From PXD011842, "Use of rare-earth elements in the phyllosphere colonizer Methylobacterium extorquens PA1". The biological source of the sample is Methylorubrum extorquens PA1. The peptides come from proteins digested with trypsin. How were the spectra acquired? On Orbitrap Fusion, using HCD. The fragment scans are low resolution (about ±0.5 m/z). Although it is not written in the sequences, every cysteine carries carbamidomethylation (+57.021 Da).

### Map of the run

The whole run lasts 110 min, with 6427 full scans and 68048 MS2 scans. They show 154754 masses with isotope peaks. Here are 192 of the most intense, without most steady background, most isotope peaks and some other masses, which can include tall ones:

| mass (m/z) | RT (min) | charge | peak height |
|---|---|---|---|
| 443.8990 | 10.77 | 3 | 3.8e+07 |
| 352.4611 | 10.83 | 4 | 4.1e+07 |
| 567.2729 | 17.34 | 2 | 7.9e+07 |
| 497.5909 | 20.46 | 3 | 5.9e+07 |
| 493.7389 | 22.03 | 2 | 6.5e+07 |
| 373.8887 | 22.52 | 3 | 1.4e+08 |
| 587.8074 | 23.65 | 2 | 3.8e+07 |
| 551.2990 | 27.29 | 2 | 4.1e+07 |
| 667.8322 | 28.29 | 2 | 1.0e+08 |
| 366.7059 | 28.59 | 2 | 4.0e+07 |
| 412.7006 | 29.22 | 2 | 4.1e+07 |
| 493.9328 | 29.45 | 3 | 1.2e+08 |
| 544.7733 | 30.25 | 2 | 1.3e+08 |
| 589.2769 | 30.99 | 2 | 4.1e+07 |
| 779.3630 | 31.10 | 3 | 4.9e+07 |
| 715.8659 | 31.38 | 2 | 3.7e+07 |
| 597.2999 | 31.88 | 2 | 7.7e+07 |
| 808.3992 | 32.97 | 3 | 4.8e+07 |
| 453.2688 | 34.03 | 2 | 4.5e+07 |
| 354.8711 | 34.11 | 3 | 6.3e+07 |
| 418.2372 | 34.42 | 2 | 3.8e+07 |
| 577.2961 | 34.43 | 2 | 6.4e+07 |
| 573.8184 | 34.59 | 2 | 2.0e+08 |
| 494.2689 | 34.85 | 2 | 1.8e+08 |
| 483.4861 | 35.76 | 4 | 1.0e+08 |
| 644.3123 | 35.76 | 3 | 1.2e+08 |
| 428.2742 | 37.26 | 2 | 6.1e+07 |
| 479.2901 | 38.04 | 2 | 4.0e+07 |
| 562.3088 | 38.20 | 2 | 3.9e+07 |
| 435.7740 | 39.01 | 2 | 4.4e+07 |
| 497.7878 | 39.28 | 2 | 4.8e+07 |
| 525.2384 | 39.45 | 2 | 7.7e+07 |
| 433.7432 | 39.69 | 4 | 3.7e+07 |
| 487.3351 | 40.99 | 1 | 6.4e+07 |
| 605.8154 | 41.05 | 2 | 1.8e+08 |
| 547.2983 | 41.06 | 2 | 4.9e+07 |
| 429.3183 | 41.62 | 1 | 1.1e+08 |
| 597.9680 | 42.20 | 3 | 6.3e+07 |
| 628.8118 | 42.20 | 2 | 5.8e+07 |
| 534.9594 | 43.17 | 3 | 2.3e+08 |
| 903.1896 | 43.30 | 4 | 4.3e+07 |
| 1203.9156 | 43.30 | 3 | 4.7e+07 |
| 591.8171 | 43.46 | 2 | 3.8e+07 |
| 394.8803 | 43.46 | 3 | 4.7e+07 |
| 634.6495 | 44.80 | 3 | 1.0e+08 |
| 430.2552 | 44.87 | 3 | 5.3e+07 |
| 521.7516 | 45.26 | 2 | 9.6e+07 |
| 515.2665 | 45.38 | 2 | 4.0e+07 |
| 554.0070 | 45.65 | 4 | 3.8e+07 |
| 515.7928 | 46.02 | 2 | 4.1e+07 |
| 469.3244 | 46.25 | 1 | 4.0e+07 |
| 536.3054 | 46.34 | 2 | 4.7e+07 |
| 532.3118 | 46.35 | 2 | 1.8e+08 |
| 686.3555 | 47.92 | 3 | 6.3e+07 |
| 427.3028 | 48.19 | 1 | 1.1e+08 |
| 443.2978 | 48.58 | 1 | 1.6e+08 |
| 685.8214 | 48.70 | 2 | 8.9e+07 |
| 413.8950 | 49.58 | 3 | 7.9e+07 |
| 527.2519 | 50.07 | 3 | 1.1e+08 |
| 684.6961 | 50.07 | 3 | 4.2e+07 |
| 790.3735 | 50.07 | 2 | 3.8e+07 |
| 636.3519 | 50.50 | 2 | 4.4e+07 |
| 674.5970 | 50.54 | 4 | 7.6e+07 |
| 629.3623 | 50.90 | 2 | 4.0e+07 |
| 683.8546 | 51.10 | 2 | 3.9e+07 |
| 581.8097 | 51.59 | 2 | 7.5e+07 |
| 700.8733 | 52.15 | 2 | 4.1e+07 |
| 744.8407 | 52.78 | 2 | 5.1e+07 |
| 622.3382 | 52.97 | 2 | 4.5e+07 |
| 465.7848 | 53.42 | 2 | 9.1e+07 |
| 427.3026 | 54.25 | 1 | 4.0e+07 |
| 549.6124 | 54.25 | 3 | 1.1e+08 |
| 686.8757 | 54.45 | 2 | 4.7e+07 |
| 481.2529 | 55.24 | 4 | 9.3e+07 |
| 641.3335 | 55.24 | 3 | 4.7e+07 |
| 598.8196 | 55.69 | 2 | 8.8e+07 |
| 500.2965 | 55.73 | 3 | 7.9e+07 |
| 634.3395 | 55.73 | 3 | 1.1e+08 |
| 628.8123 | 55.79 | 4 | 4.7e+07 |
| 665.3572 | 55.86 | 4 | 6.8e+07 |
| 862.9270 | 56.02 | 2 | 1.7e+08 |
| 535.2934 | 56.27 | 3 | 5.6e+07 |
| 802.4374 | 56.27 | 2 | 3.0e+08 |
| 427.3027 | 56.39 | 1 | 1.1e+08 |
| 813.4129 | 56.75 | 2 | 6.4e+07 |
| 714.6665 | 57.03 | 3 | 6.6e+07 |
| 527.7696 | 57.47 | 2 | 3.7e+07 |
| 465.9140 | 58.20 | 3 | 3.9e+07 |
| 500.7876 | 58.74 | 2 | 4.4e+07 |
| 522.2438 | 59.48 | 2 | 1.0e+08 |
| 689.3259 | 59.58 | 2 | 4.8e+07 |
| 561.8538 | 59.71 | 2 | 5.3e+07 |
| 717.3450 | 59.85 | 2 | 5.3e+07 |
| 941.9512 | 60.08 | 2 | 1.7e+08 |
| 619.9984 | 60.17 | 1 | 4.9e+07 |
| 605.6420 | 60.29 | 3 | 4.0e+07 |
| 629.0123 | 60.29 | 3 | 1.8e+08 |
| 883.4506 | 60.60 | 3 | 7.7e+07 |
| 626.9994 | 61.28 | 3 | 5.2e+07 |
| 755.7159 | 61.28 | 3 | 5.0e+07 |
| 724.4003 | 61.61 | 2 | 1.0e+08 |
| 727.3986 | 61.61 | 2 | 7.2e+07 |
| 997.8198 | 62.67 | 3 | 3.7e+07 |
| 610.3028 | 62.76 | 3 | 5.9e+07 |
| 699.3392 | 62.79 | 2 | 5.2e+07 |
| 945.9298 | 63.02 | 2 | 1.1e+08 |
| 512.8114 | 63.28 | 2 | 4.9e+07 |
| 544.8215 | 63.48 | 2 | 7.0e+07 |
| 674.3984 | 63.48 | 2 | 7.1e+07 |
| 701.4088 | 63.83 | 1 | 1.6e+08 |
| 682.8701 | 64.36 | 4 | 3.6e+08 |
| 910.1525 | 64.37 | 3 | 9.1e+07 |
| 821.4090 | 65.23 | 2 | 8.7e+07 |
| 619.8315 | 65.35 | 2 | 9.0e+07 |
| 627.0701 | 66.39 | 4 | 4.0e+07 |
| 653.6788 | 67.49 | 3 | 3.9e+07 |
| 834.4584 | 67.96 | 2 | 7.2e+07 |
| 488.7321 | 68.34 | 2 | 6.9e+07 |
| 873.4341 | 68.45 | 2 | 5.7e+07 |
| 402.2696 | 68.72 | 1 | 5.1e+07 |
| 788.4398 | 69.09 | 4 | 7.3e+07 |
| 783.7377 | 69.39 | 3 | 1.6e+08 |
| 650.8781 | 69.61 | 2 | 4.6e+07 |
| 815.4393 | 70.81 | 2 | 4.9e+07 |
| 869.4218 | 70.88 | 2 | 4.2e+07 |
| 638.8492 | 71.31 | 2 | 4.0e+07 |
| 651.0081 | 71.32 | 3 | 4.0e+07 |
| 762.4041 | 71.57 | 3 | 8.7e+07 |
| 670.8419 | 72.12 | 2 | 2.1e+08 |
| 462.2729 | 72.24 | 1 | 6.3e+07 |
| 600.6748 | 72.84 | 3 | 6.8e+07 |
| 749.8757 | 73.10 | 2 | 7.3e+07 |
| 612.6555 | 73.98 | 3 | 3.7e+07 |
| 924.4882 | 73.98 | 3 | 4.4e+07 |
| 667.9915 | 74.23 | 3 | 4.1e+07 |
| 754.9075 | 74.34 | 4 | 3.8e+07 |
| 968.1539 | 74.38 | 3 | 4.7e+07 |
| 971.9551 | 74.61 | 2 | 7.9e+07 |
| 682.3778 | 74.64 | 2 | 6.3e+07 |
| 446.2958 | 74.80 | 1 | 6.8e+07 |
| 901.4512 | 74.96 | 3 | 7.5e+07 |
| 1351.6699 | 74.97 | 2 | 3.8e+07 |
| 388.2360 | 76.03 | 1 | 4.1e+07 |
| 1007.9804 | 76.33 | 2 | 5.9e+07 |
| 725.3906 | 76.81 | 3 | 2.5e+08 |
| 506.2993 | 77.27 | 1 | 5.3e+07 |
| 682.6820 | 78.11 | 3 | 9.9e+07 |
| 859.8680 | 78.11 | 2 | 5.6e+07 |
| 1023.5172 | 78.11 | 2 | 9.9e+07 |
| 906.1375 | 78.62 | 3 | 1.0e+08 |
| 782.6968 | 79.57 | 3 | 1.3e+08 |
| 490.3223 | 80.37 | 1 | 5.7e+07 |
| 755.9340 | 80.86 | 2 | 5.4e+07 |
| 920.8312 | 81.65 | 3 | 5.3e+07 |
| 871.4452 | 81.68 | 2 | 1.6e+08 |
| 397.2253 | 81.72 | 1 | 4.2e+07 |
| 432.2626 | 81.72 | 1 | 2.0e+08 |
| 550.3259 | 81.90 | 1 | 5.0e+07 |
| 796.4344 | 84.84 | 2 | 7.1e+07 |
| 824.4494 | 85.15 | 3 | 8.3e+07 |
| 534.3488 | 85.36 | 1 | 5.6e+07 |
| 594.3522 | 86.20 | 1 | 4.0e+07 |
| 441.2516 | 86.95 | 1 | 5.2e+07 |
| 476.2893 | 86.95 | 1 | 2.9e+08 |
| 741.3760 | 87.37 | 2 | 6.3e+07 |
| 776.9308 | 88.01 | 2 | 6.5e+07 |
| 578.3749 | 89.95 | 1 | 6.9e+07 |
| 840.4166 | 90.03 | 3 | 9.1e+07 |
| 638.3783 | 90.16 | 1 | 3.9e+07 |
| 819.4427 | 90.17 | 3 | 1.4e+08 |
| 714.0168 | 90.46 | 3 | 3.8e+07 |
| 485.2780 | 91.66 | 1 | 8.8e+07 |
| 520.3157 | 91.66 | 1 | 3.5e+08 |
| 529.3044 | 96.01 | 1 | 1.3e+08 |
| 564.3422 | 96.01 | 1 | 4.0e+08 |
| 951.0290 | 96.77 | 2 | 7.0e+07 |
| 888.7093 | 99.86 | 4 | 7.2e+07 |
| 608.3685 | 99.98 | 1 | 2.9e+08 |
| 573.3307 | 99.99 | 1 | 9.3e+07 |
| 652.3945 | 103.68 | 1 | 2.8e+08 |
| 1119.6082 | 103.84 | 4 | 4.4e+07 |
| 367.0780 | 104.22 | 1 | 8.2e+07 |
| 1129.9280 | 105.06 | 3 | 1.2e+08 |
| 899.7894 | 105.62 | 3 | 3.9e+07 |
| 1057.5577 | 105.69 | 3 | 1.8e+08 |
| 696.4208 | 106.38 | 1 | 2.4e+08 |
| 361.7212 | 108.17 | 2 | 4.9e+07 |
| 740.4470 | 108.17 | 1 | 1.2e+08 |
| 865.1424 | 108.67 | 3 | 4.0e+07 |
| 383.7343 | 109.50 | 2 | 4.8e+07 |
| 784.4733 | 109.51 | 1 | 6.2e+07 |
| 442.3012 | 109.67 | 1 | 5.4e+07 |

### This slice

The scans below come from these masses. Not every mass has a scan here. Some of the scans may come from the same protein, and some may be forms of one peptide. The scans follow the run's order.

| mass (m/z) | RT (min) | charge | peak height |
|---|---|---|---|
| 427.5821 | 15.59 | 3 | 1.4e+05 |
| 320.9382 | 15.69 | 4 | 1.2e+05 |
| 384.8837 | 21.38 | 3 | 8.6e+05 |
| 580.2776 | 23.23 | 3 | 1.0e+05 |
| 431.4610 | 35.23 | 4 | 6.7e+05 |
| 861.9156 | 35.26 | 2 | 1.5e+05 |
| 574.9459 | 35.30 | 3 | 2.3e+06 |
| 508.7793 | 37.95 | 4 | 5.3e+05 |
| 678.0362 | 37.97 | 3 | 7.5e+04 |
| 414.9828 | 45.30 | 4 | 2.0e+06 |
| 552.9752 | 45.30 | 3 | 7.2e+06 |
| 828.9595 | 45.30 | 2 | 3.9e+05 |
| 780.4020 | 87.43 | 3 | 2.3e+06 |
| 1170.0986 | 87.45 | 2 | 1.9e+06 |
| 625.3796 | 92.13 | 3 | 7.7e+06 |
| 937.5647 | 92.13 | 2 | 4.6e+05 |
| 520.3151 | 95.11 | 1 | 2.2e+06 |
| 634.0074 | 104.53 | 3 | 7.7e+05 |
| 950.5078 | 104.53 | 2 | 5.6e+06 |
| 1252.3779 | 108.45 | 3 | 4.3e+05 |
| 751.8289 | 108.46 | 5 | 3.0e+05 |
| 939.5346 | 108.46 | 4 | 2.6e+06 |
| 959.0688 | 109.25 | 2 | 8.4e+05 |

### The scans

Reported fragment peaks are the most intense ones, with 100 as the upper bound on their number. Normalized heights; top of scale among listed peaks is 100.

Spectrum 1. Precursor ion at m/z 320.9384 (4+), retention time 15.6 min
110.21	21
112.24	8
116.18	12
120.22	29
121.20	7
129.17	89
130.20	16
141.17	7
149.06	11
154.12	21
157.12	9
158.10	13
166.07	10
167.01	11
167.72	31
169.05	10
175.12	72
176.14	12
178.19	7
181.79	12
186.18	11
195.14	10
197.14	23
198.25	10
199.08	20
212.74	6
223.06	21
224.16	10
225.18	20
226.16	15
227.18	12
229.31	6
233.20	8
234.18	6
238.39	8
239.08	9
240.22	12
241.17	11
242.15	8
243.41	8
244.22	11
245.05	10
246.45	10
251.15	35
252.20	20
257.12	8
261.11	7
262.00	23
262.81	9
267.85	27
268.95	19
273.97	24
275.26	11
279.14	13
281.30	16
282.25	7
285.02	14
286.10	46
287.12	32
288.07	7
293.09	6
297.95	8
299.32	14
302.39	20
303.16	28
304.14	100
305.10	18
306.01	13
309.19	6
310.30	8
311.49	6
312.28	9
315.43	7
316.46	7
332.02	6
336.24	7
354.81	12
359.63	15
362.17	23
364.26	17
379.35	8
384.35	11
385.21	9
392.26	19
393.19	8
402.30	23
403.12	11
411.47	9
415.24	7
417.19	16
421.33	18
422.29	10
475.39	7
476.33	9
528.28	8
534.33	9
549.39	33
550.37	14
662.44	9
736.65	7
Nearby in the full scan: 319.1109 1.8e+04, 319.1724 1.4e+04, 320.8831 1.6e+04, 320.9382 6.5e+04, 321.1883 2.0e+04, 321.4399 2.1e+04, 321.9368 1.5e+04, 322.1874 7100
Match: KLHLKDEIER (prob. 98%)
Source protein: DUF465 domain-containing protein (BK022_16775, A0A1S1P3E3, Methylorubrum extorquens)
What each peak is:
mz,ion
304.14,y2
175.12,y1
110.21,imm H
417.19,y3
379.35,b3
475.39,b4-NH3

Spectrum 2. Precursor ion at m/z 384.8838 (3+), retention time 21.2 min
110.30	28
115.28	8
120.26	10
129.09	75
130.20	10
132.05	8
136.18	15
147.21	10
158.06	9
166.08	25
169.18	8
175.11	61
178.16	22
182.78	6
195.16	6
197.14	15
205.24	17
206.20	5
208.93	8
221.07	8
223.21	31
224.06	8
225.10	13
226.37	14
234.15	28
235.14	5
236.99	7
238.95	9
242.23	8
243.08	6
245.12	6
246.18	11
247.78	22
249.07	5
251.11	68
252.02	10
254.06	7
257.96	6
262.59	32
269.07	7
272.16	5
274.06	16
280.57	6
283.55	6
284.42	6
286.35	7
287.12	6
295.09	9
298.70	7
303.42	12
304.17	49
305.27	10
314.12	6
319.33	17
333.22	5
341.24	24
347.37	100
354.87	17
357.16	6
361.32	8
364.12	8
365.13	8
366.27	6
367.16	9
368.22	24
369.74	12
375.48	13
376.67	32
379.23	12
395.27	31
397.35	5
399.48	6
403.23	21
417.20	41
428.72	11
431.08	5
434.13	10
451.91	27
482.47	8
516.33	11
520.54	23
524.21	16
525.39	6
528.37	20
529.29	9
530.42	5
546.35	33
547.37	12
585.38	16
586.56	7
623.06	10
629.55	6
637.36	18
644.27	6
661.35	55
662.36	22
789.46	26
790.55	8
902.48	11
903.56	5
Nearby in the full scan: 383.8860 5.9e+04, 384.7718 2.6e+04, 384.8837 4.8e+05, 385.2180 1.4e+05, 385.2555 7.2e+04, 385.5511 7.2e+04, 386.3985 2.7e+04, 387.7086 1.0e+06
Against scan 1, the neutral mass is about 128.09 Da lighter. The peaks in common include that scan's y1, y2 and y3. Shifted by that mass: that scan's b3 to 251.11 (b2 here).
Match: LHLKDEIER (prob. 99%)
Source protein: DUF465 domain-containing protein (BK022_16775, A0A1S1P3E3, Methylorubrum extorquens)
What each peak is:
mz,ion
347.37,y8(3+)
251.11,b2
175.11,y1
661.35,y5
304.17,y2
417.20,y3
546.35,y4
395.27,y6(2+)
223.21,a2
451.91,y7(2+)
789.46,y6
520.54,y8(2+)
662.36,y5 13C
547.37,y4 13C
379.23,prec-H2O(3+)
902.48,y7
158.06,y1-NH3
790.55,y6 13C
644.27,y5-NH3
903.56,y7 13C

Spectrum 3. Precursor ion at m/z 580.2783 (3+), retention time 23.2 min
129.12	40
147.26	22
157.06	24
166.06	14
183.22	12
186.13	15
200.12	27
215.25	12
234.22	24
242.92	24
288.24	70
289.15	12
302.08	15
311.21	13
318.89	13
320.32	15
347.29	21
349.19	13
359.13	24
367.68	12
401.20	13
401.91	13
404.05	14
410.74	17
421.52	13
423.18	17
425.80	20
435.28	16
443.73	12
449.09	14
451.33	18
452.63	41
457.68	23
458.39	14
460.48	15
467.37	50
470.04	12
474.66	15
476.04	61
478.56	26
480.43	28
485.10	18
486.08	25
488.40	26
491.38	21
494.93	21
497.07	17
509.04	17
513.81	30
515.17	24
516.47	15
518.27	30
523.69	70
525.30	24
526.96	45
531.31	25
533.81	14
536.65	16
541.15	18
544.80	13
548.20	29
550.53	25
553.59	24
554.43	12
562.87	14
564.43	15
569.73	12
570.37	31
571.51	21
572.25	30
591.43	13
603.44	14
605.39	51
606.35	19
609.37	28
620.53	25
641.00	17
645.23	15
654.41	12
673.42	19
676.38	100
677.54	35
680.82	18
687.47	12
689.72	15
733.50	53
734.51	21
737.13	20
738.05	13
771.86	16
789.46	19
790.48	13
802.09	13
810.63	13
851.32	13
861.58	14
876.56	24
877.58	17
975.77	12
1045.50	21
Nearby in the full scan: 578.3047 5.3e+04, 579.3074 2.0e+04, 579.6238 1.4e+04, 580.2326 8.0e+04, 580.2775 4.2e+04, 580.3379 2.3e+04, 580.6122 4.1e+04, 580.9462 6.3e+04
Match: ELHHAM[Oxidation]QSLASDDLR (prob. 95%)
Source protein: DUF465 domain-containing protein (BK022_16775, A0A1S1P3E3, Methylorubrum extorquens)
What each peak is:
mz,ion
676.38,y6
288.24,y2
476.04,b8(2+)
605.39,y5
677.54,y6 13C
570.37,b5-H2O
518.27,y4
876.56,y8
606.35,y5 13C
789.46,y7
877.58,y8 13C
215.25,a2

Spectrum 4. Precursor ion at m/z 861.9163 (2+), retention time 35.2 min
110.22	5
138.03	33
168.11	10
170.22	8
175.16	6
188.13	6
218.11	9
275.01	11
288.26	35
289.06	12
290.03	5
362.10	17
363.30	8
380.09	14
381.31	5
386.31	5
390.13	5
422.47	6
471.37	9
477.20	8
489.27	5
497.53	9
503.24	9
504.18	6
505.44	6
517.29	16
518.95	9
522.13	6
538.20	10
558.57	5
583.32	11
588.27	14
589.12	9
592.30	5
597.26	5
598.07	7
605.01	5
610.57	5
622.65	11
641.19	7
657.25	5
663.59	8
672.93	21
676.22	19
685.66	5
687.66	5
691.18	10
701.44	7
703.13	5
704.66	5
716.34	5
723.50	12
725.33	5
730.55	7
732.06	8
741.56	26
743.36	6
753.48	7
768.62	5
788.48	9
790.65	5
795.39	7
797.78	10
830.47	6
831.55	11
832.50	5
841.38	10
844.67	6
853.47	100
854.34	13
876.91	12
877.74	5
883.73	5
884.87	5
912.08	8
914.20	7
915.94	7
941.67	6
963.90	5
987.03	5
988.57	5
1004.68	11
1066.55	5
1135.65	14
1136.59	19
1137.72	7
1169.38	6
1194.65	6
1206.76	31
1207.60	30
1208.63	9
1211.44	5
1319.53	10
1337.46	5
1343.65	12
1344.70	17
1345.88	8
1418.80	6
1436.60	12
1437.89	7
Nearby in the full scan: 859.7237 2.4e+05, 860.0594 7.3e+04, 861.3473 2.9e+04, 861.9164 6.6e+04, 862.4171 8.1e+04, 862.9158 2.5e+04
Match: ELHHAMQSLASDDLR (prob. 99%)
Source protein: DUF465 domain-containing protein (BK022_16775, A0A1S1P3E3, Methylorubrum extorquens)
What each peak is:
mz,ion
288.26,y2
1206.76,y11
1207.60,y11 13C
676.22,y6
362.10,b3-H2O
517.29,b4
588.27,b5
1135.65,y10
380.09,b3
1343.65,y12
1004.68,y9
797.78,y14(2+)
788.48,y14-H2O(2+)
732.06,y13-H2O(2+)
701.44,b6-H2O
175.16,y1
830.47,b7-NH3
110.22,imm H
489.27,a4

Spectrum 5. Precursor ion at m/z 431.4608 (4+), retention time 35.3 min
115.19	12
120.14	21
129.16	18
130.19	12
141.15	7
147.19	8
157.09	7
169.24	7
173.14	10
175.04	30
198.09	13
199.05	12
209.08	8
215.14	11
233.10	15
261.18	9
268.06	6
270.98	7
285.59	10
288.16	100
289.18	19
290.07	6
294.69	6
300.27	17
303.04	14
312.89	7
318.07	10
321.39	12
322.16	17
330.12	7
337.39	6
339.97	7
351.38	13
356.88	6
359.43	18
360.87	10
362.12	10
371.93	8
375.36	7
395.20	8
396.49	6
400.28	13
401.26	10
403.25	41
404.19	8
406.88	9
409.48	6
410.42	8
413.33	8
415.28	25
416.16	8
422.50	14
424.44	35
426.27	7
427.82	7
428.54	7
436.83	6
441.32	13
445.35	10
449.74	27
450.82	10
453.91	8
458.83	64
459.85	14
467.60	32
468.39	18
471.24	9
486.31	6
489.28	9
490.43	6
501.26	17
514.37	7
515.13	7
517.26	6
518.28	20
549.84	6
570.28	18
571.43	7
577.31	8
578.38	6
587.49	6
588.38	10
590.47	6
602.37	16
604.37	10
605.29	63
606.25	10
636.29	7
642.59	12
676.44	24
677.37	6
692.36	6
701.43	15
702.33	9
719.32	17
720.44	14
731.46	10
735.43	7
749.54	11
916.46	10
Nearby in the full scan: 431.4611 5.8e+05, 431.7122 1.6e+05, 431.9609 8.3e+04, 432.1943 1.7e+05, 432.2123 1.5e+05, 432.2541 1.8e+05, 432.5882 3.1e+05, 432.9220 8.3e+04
The same neutral mass as scan 4, in a different charge state and at about the same time. Shared peaks include scan 4's b4, b5, y1, y2 and y6.
Match: ELHHAMQSLASDDLR (prob. 99%)
Source protein: DUF465 domain-containing protein (BK022_16775, A0A1S1P3E3, Methylorubrum extorquens)
What each peak is:
mz,ion
288.16,y2
458.83,b8-H2O(2+)
605.29,y5
403.25,y3
424.44,b7(2+)
467.60,b8(2+)
175.04,y1
676.44,y6
518.28,y4
570.28,b5-H2O
719.32,b6
501.26,y4-NH3
215.14,a2
588.38,b5
606.25,y5 13C
489.28,a4
404.19,y3 13C
395.20,y7(2+)
157.09,y1-H2O
571.43,b5-H2O 13C
677.37,y6 13C
517.26,b4

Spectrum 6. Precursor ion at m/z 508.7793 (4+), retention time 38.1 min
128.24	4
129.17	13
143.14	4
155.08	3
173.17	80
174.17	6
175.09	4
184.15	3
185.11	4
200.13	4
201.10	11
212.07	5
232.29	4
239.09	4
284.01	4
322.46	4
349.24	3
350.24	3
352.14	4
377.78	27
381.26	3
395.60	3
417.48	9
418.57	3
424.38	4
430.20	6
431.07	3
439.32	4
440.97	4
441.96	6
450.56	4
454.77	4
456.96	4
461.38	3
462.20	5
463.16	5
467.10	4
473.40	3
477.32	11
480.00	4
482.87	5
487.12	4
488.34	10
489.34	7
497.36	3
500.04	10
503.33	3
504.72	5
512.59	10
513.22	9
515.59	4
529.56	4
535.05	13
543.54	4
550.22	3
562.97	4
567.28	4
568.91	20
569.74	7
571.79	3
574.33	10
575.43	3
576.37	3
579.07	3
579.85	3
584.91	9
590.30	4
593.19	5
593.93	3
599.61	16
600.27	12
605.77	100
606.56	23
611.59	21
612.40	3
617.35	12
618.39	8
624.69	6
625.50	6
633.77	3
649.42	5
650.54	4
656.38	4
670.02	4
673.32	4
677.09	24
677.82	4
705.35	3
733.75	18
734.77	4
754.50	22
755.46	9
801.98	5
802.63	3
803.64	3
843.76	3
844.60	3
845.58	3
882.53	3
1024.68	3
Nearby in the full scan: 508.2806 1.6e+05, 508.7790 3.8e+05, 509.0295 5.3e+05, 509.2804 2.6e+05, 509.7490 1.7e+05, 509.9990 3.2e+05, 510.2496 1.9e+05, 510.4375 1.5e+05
Match: SLQTHLSQLAAKHEALER (prob. 99%)
Source protein: DUF465 domain-containing protein (BK022_16775, A0A1S1P3E3, Methylorubrum extorquens)
What each peak is:
mz,ion
605.77,y16-H2O(3+) or y16-NH3(3+)
173.17,a2
377.78,y6(2+)
677.09,y12(2+)
754.50,y6
611.59,y16(3+)
568.91,y15(3+)
733.75,y13(2+)
535.05,y14(3+)
617.35,y5
600.27,y5-NH3
201.10,b2
477.32,y8(2+)
488.34,y4
512.59,y9(2+)
417.48,y3
755.46,y6 13C
430.20,b4
882.53,y7
418.57,y3 13C
1024.68,y9

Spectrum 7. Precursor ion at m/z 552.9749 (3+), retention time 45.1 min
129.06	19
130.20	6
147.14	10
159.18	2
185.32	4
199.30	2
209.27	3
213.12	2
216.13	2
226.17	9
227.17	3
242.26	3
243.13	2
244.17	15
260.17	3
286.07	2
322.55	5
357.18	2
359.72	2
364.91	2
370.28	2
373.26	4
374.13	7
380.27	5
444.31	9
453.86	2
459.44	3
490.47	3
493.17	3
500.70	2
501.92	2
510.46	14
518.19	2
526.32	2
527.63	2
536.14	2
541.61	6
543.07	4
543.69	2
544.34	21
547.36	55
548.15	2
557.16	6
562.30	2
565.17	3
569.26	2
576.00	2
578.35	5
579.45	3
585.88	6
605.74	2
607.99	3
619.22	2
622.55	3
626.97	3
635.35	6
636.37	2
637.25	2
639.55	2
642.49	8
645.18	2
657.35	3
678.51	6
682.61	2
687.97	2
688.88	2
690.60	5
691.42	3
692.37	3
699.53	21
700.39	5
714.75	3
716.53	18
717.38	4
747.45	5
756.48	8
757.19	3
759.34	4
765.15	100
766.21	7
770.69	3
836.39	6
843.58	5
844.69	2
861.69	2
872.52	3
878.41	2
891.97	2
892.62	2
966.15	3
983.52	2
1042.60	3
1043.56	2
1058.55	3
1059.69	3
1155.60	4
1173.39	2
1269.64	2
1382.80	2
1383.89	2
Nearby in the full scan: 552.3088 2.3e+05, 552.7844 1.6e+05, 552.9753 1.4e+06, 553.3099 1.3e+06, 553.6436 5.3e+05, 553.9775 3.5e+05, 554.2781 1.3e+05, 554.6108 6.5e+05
Match: KPGMSRDDLIGINLK (prob. 99%)
Source protein: Malate dehydrogenase (mdh, A9W386, Methylorubrum extorquens)
What each peak is:
mz,ion
765.15,y14(2+)
547.36,prec-H2O(3+)
699.53,b13(2+)
544.34,y5
129.06,y1-H2O
716.53,y13(2+)
244.17,y4(2+)
510.46,y14(3+)
147.14,y1
444.31,b8(2+)
226.17,b2
642.49,b12(2+)
374.13,y3
585.88,b11(2+)
622.55,y11(2+)
260.17,y2

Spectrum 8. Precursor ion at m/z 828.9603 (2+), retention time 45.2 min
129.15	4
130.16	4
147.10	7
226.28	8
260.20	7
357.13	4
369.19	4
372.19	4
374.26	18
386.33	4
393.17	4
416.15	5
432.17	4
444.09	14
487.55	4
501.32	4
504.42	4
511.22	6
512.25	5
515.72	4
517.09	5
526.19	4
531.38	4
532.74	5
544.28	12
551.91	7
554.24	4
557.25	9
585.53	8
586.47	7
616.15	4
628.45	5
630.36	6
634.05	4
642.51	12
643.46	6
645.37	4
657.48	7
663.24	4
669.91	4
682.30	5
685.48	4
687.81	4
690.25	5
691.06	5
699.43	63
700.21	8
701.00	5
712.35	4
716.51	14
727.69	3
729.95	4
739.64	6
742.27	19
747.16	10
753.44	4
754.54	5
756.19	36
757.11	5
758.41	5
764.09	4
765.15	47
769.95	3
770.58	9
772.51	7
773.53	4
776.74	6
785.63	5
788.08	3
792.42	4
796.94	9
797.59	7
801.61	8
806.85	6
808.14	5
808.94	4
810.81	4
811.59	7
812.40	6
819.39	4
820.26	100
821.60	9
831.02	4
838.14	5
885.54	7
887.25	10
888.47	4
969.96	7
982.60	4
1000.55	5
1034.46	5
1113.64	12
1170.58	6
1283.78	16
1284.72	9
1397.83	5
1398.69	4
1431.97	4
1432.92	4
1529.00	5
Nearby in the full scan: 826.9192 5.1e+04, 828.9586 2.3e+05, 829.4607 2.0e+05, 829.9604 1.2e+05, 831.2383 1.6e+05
The same neutral mass as scan 7, at another charge and at about the same time. Recurring here: that scan's b12(2+), b13(2+), y1, y2, y3, y5, y13(2+) and y14(2+).
Match: KPGMSRDDLIGINLK (prob. 99%)
Source protein: Malate dehydrogenase (mdh, A9W386, Methylorubrum extorquens)
What each peak is:
mz,ion
820.26,prec-H2O(2+)
699.43,b13(2+)
765.15,y14(2+)
756.19,b14(2+) or y14-H2O(2+)
374.26,y3
1283.78,b12
716.51,y13(2+)
544.28,y5
1113.64,b10
642.51,b12(2+)
887.25,b8
747.16,b14-H2O(2+)
557.25,b10(2+)
770.58,y7
1284.72,b12 13C
226.28,b2
260.20,y2
147.10,y1
772.51,b7
885.54,y8
1170.58,b11
1529.00,y14
1397.83,b13
129.15,y1-H2O
773.53,b7 13C
501.32,b5
1398.69,b13 13C

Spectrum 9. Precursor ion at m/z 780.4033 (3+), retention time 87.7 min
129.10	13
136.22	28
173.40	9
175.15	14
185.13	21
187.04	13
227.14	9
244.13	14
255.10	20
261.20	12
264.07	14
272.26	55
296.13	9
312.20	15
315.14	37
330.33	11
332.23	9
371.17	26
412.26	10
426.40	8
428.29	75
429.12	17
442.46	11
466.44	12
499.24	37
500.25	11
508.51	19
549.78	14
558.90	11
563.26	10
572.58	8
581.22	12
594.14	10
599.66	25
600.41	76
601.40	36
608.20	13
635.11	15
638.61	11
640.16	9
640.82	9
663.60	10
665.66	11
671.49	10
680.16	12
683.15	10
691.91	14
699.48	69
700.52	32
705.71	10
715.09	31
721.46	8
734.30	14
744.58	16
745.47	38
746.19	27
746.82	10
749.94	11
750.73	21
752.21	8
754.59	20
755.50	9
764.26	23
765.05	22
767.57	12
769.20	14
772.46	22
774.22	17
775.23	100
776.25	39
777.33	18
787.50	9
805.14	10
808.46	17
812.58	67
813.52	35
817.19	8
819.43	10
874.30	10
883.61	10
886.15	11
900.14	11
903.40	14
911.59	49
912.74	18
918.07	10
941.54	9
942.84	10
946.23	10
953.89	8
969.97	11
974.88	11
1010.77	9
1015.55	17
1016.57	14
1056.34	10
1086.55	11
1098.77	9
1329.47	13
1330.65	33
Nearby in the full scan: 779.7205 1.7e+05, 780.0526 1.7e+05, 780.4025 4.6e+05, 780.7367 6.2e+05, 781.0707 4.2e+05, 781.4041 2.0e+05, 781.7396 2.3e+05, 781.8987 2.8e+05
Match: YSGASDYSAIAGADVVIVTAGVPR (prob. 99%)
Source protein: Malate dehydrogenase (mdh, A9W386, Methylorubrum extorquens)
What each peak is:
mz,ion
600.41,y6
428.29,y4
699.48,y7
812.58,y8
272.26,y2
911.59,y9
499.24,y5
601.40,y6 13C
813.52,y8 13C
700.52,y7 13C
715.09,b15(2+)
371.17,y3
912.74,y9 13C
429.12,y4 13C
1015.55,b10
175.15,y1
581.22,b6
500.25,y5 13C
1086.55,b11
563.26,b6-H2O or b12-H2O(2+)
1010.77,y10
572.58,b12(2+)

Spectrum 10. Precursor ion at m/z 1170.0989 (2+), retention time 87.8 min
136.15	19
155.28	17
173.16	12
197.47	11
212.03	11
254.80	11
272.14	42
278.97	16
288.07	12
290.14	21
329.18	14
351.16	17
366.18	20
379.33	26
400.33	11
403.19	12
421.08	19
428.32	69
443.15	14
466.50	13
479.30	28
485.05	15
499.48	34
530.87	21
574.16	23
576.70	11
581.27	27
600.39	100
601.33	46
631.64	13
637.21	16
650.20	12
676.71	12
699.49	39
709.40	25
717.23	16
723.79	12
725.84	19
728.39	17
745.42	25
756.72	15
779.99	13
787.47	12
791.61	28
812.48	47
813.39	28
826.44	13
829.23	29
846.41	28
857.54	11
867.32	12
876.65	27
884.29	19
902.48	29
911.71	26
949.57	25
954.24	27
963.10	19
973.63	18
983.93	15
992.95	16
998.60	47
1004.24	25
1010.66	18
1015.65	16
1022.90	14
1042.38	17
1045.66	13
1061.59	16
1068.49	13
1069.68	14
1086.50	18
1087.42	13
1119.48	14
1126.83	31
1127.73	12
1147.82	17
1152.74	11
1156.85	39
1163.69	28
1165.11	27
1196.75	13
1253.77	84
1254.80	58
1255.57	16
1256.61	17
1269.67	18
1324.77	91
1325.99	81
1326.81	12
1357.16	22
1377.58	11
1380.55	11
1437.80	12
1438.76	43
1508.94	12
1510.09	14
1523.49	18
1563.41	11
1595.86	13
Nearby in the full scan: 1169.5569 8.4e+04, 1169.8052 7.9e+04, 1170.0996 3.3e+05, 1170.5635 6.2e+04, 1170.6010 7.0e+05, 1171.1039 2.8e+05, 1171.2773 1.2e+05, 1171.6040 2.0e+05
The same neutral mass as scan 9, at another charge and at about the same time. Shared peaks include scan 9's y2, y4, y5, y6, y7, y8, y9 and y10.
Match: YSGASDYSAIAGADVVIVTAGVPR (prob. 99%)
Source protein: Malate dehydrogenase (mdh, A9W386, Methylorubrum extorquens)
What each peak is:
mz,ion
600.39,y6
1324.77,y14
1253.77,y13
428.32,y4
1254.80,y13 13C
812.48,y8
601.33,y6 13C
272.14,y2
699.49,y7
499.48,y5
902.48,b9
581.27,b6
379.33,b4
911.71,y9
290.14,b3-H2O
884.29,b9-H2O
1010.66,y10
1086.50,b11
351.16,a4
1068.49,b11-H2O
1087.42,b11 13C
1196.75,y12
1595.86,y17
1437.80,y15
1508.94,y16

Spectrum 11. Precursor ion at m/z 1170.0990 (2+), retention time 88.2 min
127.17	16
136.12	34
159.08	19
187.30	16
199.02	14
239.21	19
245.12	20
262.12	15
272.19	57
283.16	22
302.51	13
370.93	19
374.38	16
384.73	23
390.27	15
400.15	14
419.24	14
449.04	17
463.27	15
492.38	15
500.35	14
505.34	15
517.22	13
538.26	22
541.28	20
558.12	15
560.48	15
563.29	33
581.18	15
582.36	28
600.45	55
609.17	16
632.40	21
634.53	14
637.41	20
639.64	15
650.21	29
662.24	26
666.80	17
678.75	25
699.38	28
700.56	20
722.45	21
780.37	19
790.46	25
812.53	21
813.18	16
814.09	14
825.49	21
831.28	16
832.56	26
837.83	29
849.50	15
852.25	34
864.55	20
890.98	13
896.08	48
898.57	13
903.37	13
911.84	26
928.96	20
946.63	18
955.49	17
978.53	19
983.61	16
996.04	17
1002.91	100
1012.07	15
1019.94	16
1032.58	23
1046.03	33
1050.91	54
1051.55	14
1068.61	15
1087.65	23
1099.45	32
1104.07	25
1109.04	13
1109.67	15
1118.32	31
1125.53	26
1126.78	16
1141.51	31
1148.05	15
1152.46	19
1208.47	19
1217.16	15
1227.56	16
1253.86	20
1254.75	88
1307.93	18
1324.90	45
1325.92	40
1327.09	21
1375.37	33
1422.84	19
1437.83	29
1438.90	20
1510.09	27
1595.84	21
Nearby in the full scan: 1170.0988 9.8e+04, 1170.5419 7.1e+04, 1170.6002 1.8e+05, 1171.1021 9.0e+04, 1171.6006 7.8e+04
Same precursor as scan 10 and at about the same time. The peaks in common include that scan's y6, y7, y8, y9, y13, y14, y15 and y17.
Match: YSGASDYSAIAGADVVIVTAGVPR (prob. 99%)
Source protein: Malate dehydrogenase (mdh, A9W386, Methylorubrum extorquens)
What each peak is:
mz,ion
272.19,y2
600.45,y6
1324.90,y14
1325.92,y14 13C
563.29,b6-H2O
1437.83,y15
582.36,y6-H2O
699.38,y7
911.84,y9
1125.53,b12-H2O or y11
812.53,y8
1595.84,y17
1438.90,y15 13C
1253.86,y13
831.28,b8
1068.61,b11-H2O
581.18,b6

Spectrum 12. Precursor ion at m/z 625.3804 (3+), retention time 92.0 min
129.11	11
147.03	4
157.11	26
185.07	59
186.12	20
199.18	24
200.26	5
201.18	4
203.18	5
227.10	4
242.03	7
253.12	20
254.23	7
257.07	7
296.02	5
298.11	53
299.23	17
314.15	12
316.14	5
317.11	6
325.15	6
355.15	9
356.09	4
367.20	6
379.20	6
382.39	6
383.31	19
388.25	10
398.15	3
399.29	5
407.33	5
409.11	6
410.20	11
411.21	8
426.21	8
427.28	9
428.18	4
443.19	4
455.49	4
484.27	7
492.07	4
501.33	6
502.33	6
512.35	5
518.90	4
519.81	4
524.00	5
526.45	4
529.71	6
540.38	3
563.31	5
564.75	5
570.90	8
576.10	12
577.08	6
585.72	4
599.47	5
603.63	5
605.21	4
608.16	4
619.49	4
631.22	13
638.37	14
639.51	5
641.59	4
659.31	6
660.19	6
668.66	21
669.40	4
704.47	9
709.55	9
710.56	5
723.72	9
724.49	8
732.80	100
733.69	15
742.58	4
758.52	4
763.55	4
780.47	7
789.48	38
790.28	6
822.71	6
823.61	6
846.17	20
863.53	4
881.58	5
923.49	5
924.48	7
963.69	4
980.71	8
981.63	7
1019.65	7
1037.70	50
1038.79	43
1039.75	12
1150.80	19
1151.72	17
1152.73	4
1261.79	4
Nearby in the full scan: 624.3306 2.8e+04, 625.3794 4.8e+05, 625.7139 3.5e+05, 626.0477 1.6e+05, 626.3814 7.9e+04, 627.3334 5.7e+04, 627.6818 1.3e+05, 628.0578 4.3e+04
Match: IALIGAGQIGGTLAHLAGLK (prob. 99%)
Source protein: Malate dehydrogenase (mdh, A9W386, Methylorubrum extorquens)
What each peak is:
mz,ion
732.80,y16(2+)
185.07,b2
298.11,b3
1037.70,y11
157.11,a2
668.66,y14(2+)
1150.80,y12
383.31,a4
1151.72,y12 13C
638.37,y6
576.10,y12(2+)
129.11,y1-H2O
388.25,y4
709.55,y7
355.15,y7(2+)
427.28,y13(3+)
980.71,y10
501.33,y5
317.11,y3
710.56,y7 13C
923.49,y9
639.51,y6 13C
147.03,y1

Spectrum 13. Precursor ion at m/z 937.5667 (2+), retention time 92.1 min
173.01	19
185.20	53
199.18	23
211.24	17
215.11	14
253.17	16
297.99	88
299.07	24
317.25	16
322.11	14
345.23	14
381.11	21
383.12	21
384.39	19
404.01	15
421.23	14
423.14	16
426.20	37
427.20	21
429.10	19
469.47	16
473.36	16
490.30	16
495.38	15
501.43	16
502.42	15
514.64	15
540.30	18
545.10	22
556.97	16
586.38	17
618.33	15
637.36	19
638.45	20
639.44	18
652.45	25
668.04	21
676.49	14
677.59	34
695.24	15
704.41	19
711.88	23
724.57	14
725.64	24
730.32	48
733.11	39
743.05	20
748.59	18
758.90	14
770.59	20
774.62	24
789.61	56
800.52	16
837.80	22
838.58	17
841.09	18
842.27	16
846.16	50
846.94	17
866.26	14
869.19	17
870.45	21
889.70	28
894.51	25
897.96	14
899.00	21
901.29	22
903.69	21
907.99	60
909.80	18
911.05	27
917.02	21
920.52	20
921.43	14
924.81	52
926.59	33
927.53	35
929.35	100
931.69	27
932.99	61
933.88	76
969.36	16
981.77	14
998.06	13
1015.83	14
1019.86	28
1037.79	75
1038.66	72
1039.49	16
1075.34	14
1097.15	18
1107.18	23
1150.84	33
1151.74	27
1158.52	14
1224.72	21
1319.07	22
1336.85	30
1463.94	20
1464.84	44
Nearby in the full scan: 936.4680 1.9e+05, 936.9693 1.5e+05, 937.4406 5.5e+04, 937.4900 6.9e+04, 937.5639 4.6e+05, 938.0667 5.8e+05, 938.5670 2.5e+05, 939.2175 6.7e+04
The same neutral mass as scan 12, in a different charge state and at about the same time. Shared peaks include scan 12's b2, y3, y5, y6, y11 and y12.
Match: IALIGAGQIGGTLAHLAGLK (prob. 99%)
Source protein: Malate dehydrogenase (mdh, A9W386, Methylorubrum extorquens)
What each peak is:
mz,ion
1037.79,y11
185.20,b2
1150.84,y12
1151.74,y12 13C
894.51,b10
837.80,b9
1463.94,y16
638.45,y6
501.43,y5
317.25,y3
724.57,b8

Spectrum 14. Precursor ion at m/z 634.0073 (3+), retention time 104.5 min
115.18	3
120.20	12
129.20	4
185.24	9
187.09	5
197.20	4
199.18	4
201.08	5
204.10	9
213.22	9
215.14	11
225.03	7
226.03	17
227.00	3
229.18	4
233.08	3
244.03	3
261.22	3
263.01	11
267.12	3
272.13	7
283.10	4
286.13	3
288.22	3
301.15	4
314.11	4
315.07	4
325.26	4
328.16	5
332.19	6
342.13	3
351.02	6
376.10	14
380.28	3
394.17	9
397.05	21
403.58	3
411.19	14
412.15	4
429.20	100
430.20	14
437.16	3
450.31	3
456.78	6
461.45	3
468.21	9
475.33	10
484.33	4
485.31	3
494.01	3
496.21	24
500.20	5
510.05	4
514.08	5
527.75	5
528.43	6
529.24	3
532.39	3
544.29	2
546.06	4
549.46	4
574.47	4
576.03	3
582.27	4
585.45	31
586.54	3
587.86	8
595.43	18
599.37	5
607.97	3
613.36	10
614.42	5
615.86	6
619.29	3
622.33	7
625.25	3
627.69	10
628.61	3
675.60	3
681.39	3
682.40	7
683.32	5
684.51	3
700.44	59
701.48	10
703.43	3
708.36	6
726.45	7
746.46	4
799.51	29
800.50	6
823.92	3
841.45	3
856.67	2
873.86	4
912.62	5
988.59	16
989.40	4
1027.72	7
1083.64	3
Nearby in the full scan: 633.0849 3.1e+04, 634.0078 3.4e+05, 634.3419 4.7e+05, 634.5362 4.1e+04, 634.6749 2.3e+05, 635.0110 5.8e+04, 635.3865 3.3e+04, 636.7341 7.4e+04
Match: ELGDVVLFDIVDGVPQGK (prob. 99%)
Source protein: Malate dehydrogenase (mdh, A9W386, Methylorubrum extorquens)
What each peak is:
mz,ion
429.20,y4
700.44,y7
585.45,y6
799.51,y8
496.21,b5-H2O
595.43,b6-H2O
988.59,b9
430.20,y4 13C
120.20,imm F
215.14,a2 or y4(2+)
701.48,y7 13C
613.36,b6
204.10,y2
587.86,y11(2+)
726.45,b7
682.40,y7-H2O
800.50,y8 13C
528.43,y5
456.78,y9(2+)
332.19,y3
912.62,y9
614.42,b6 13C
989.40,b9 13C
129.20,y1-H2O
1083.64,b10-H2O
529.24,y5 13C
586.54,y6 13C

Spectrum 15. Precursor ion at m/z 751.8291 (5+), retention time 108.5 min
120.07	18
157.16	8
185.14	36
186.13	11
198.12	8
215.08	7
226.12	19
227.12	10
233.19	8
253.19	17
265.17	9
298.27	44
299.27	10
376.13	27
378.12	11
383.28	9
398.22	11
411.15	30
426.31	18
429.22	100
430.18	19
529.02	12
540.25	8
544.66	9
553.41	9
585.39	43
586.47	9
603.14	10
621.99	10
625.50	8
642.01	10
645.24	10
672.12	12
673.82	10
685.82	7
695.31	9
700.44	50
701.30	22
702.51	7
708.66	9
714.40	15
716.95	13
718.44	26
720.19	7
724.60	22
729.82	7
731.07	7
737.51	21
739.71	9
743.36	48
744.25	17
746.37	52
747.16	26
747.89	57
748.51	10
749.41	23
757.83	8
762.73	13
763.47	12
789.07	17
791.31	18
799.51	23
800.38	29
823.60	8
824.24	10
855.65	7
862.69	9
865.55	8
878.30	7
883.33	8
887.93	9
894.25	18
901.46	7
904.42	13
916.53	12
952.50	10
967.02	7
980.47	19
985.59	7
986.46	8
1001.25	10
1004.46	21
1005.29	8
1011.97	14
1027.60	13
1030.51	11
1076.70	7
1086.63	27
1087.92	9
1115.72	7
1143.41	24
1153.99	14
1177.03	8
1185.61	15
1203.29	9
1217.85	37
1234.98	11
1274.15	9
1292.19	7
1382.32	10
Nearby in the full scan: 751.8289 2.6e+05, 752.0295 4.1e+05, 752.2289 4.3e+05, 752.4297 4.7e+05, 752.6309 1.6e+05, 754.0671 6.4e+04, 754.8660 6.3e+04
Against scan 14, the neutral mass is about 1855.11 Da heavier. Recurring here: scan 14's y4, y6, y7 and y8.
Match: IALIGAGQIGGTLAHLAGLKELGDVVLFDIVDGVPQGK (prob. 90%)
Source protein: Malate dehydrogenase (mdh, A9W386, Methylorubrum extorquens)
What each peak is:
mz,ion
429.22,y4
700.44,y7
298.27,b3
585.39,y6
185.14,b2
411.15,b4 or y4-H2O
799.51,y8
701.30,y7 13C
724.60,b8
430.18,y4 13C
120.07,imm F
1027.60,y10
1234.98,b26(2+)
748.51,prec-H2O(5+)
586.47,y6 13C
823.60,b26(3+)
157.16,a2
1076.70,b33(3+)
1115.72,y34(3+)
215.08,y4(2+)

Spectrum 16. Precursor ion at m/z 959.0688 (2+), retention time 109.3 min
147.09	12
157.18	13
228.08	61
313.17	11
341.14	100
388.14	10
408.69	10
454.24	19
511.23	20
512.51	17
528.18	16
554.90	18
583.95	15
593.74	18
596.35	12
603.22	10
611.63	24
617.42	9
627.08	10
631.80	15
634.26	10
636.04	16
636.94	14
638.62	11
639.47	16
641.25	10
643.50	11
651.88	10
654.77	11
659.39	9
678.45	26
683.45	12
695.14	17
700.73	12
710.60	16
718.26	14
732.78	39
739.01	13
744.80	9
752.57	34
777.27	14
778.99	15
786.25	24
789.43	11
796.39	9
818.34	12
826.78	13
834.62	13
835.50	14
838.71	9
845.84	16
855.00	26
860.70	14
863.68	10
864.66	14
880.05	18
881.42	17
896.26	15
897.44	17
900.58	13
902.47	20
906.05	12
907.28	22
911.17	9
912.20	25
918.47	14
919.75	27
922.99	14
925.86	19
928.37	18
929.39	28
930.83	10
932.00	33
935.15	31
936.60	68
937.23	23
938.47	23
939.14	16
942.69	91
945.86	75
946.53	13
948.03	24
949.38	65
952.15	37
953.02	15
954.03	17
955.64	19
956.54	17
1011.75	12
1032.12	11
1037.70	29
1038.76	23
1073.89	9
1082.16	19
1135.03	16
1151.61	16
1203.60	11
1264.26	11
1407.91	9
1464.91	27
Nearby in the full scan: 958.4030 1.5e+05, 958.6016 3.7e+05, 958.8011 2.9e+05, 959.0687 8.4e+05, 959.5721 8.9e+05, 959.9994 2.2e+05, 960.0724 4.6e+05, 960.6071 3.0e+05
Against scan 12, this peptide measures about 43.00 Da heavier. The peaks in common include that scan's y1, y4, y11 and y16(2+). Moved by the same mass: that scan's b2 to 228.08, b3 to 341.14.
Match: [Carbamyl]-IALIGAGQIGGTLAHLAGLK (prob. 90%)
Source protein: Malate dehydrogenase (mdh, A9W386, Methylorubrum extorquens)
What each peak is:
mz,ion
341.14,b3
228.08,b2
732.78,y16(2+)
1037.70,y11
1038.76,y11 13C
511.23,b5
454.24,b4
639.47,b7
157.18,b1
147.09,y1
313.17,a3
388.14,y4

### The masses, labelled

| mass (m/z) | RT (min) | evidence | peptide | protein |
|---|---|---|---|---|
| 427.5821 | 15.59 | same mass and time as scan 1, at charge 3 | KLHLKDEIER | DUF465 domain-containing protein (A0A1S1P3E3) |
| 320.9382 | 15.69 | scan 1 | KLHLKDEIER | DUF465 domain-containing protein (A0A1S1P3E3) |
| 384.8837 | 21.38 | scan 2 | LHLKDEIER | DUF465 domain-containing protein (A0A1S1P3E3) |
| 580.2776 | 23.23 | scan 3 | ELHHAM[Oxidation]QSLASDDLR | DUF465 domain-containing protein (A0A1S1P3E3) |
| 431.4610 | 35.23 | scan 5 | ELHHAMQSLASDDLR | DUF465 domain-containing protein (A0A1S1P3E3) |
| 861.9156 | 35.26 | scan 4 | ELHHAMQSLASDDLR | DUF465 domain-containing protein (A0A1S1P3E3) |
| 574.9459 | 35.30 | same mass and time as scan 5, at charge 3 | ELHHAMQSLASDDLR | DUF465 domain-containing protein (A0A1S1P3E3) |
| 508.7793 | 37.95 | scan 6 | SLQTHLSQLAAKHEALER | DUF465 domain-containing protein (A0A1S1P3E3) |
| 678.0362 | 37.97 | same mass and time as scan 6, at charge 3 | SLQTHLSQLAAKHEALER | DUF465 domain-containing protein (A0A1S1P3E3) |
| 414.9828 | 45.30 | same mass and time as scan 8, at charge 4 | KPGMSRDDLIGINLK | mdh |
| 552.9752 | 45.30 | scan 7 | KPGMSRDDLIGINLK | mdh |
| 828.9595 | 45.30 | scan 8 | KPGMSRDDLIGINLK | mdh |
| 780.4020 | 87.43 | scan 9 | YSGASDYSAIAGADVVIVTAGVPR | mdh |
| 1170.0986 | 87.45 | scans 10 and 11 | YSGASDYSAIAGADVVIVTAGVPR | mdh |
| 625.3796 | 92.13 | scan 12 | IALIGAGQIGGTLAHLAGLK | mdh |
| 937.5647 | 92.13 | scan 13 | IALIGAGQIGGTLAHLAGLK | mdh |
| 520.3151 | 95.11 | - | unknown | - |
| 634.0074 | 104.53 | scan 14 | ELGDVVLFDIVDGVPQGK | mdh |
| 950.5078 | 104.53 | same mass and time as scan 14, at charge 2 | ELGDVVLFDIVDGVPQGK | mdh |
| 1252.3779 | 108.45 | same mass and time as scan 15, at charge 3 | IALIGAGQIGGTLAHLAGLKELGDVVLFDIVDGVPQGK | mdh |
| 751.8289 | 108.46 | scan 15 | IALIGAGQIGGTLAHLAGLKELGDVVLFDIVDGVPQGK | mdh |
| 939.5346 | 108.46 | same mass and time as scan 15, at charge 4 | IALIGAGQIGGTLAHLAGLKELGDVVLFDIVDGVPQGK | mdh |
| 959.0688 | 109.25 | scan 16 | [Carbamyl]-IALIGAGQIGGTLAHLAGLK | mdh |

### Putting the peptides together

- Scans 1, 2, 3, 4, 5 and 6: 4 peptides of DUF465 domain-containing protein (BK022_16775, A0A1S1P3E3, Methylorubrum extorquens). These scans cover residues 2-34 and 42-51 of its 58 residues.
- Scans 7, 8, 9, 10, 11, 12, 13, 14, 15 and 16: 5 peptides of Malate dehydrogenase (mdh, A9W386, Methylorubrum extorquens). These scans cover residues 6-43 and 60-98 of its 320 residues.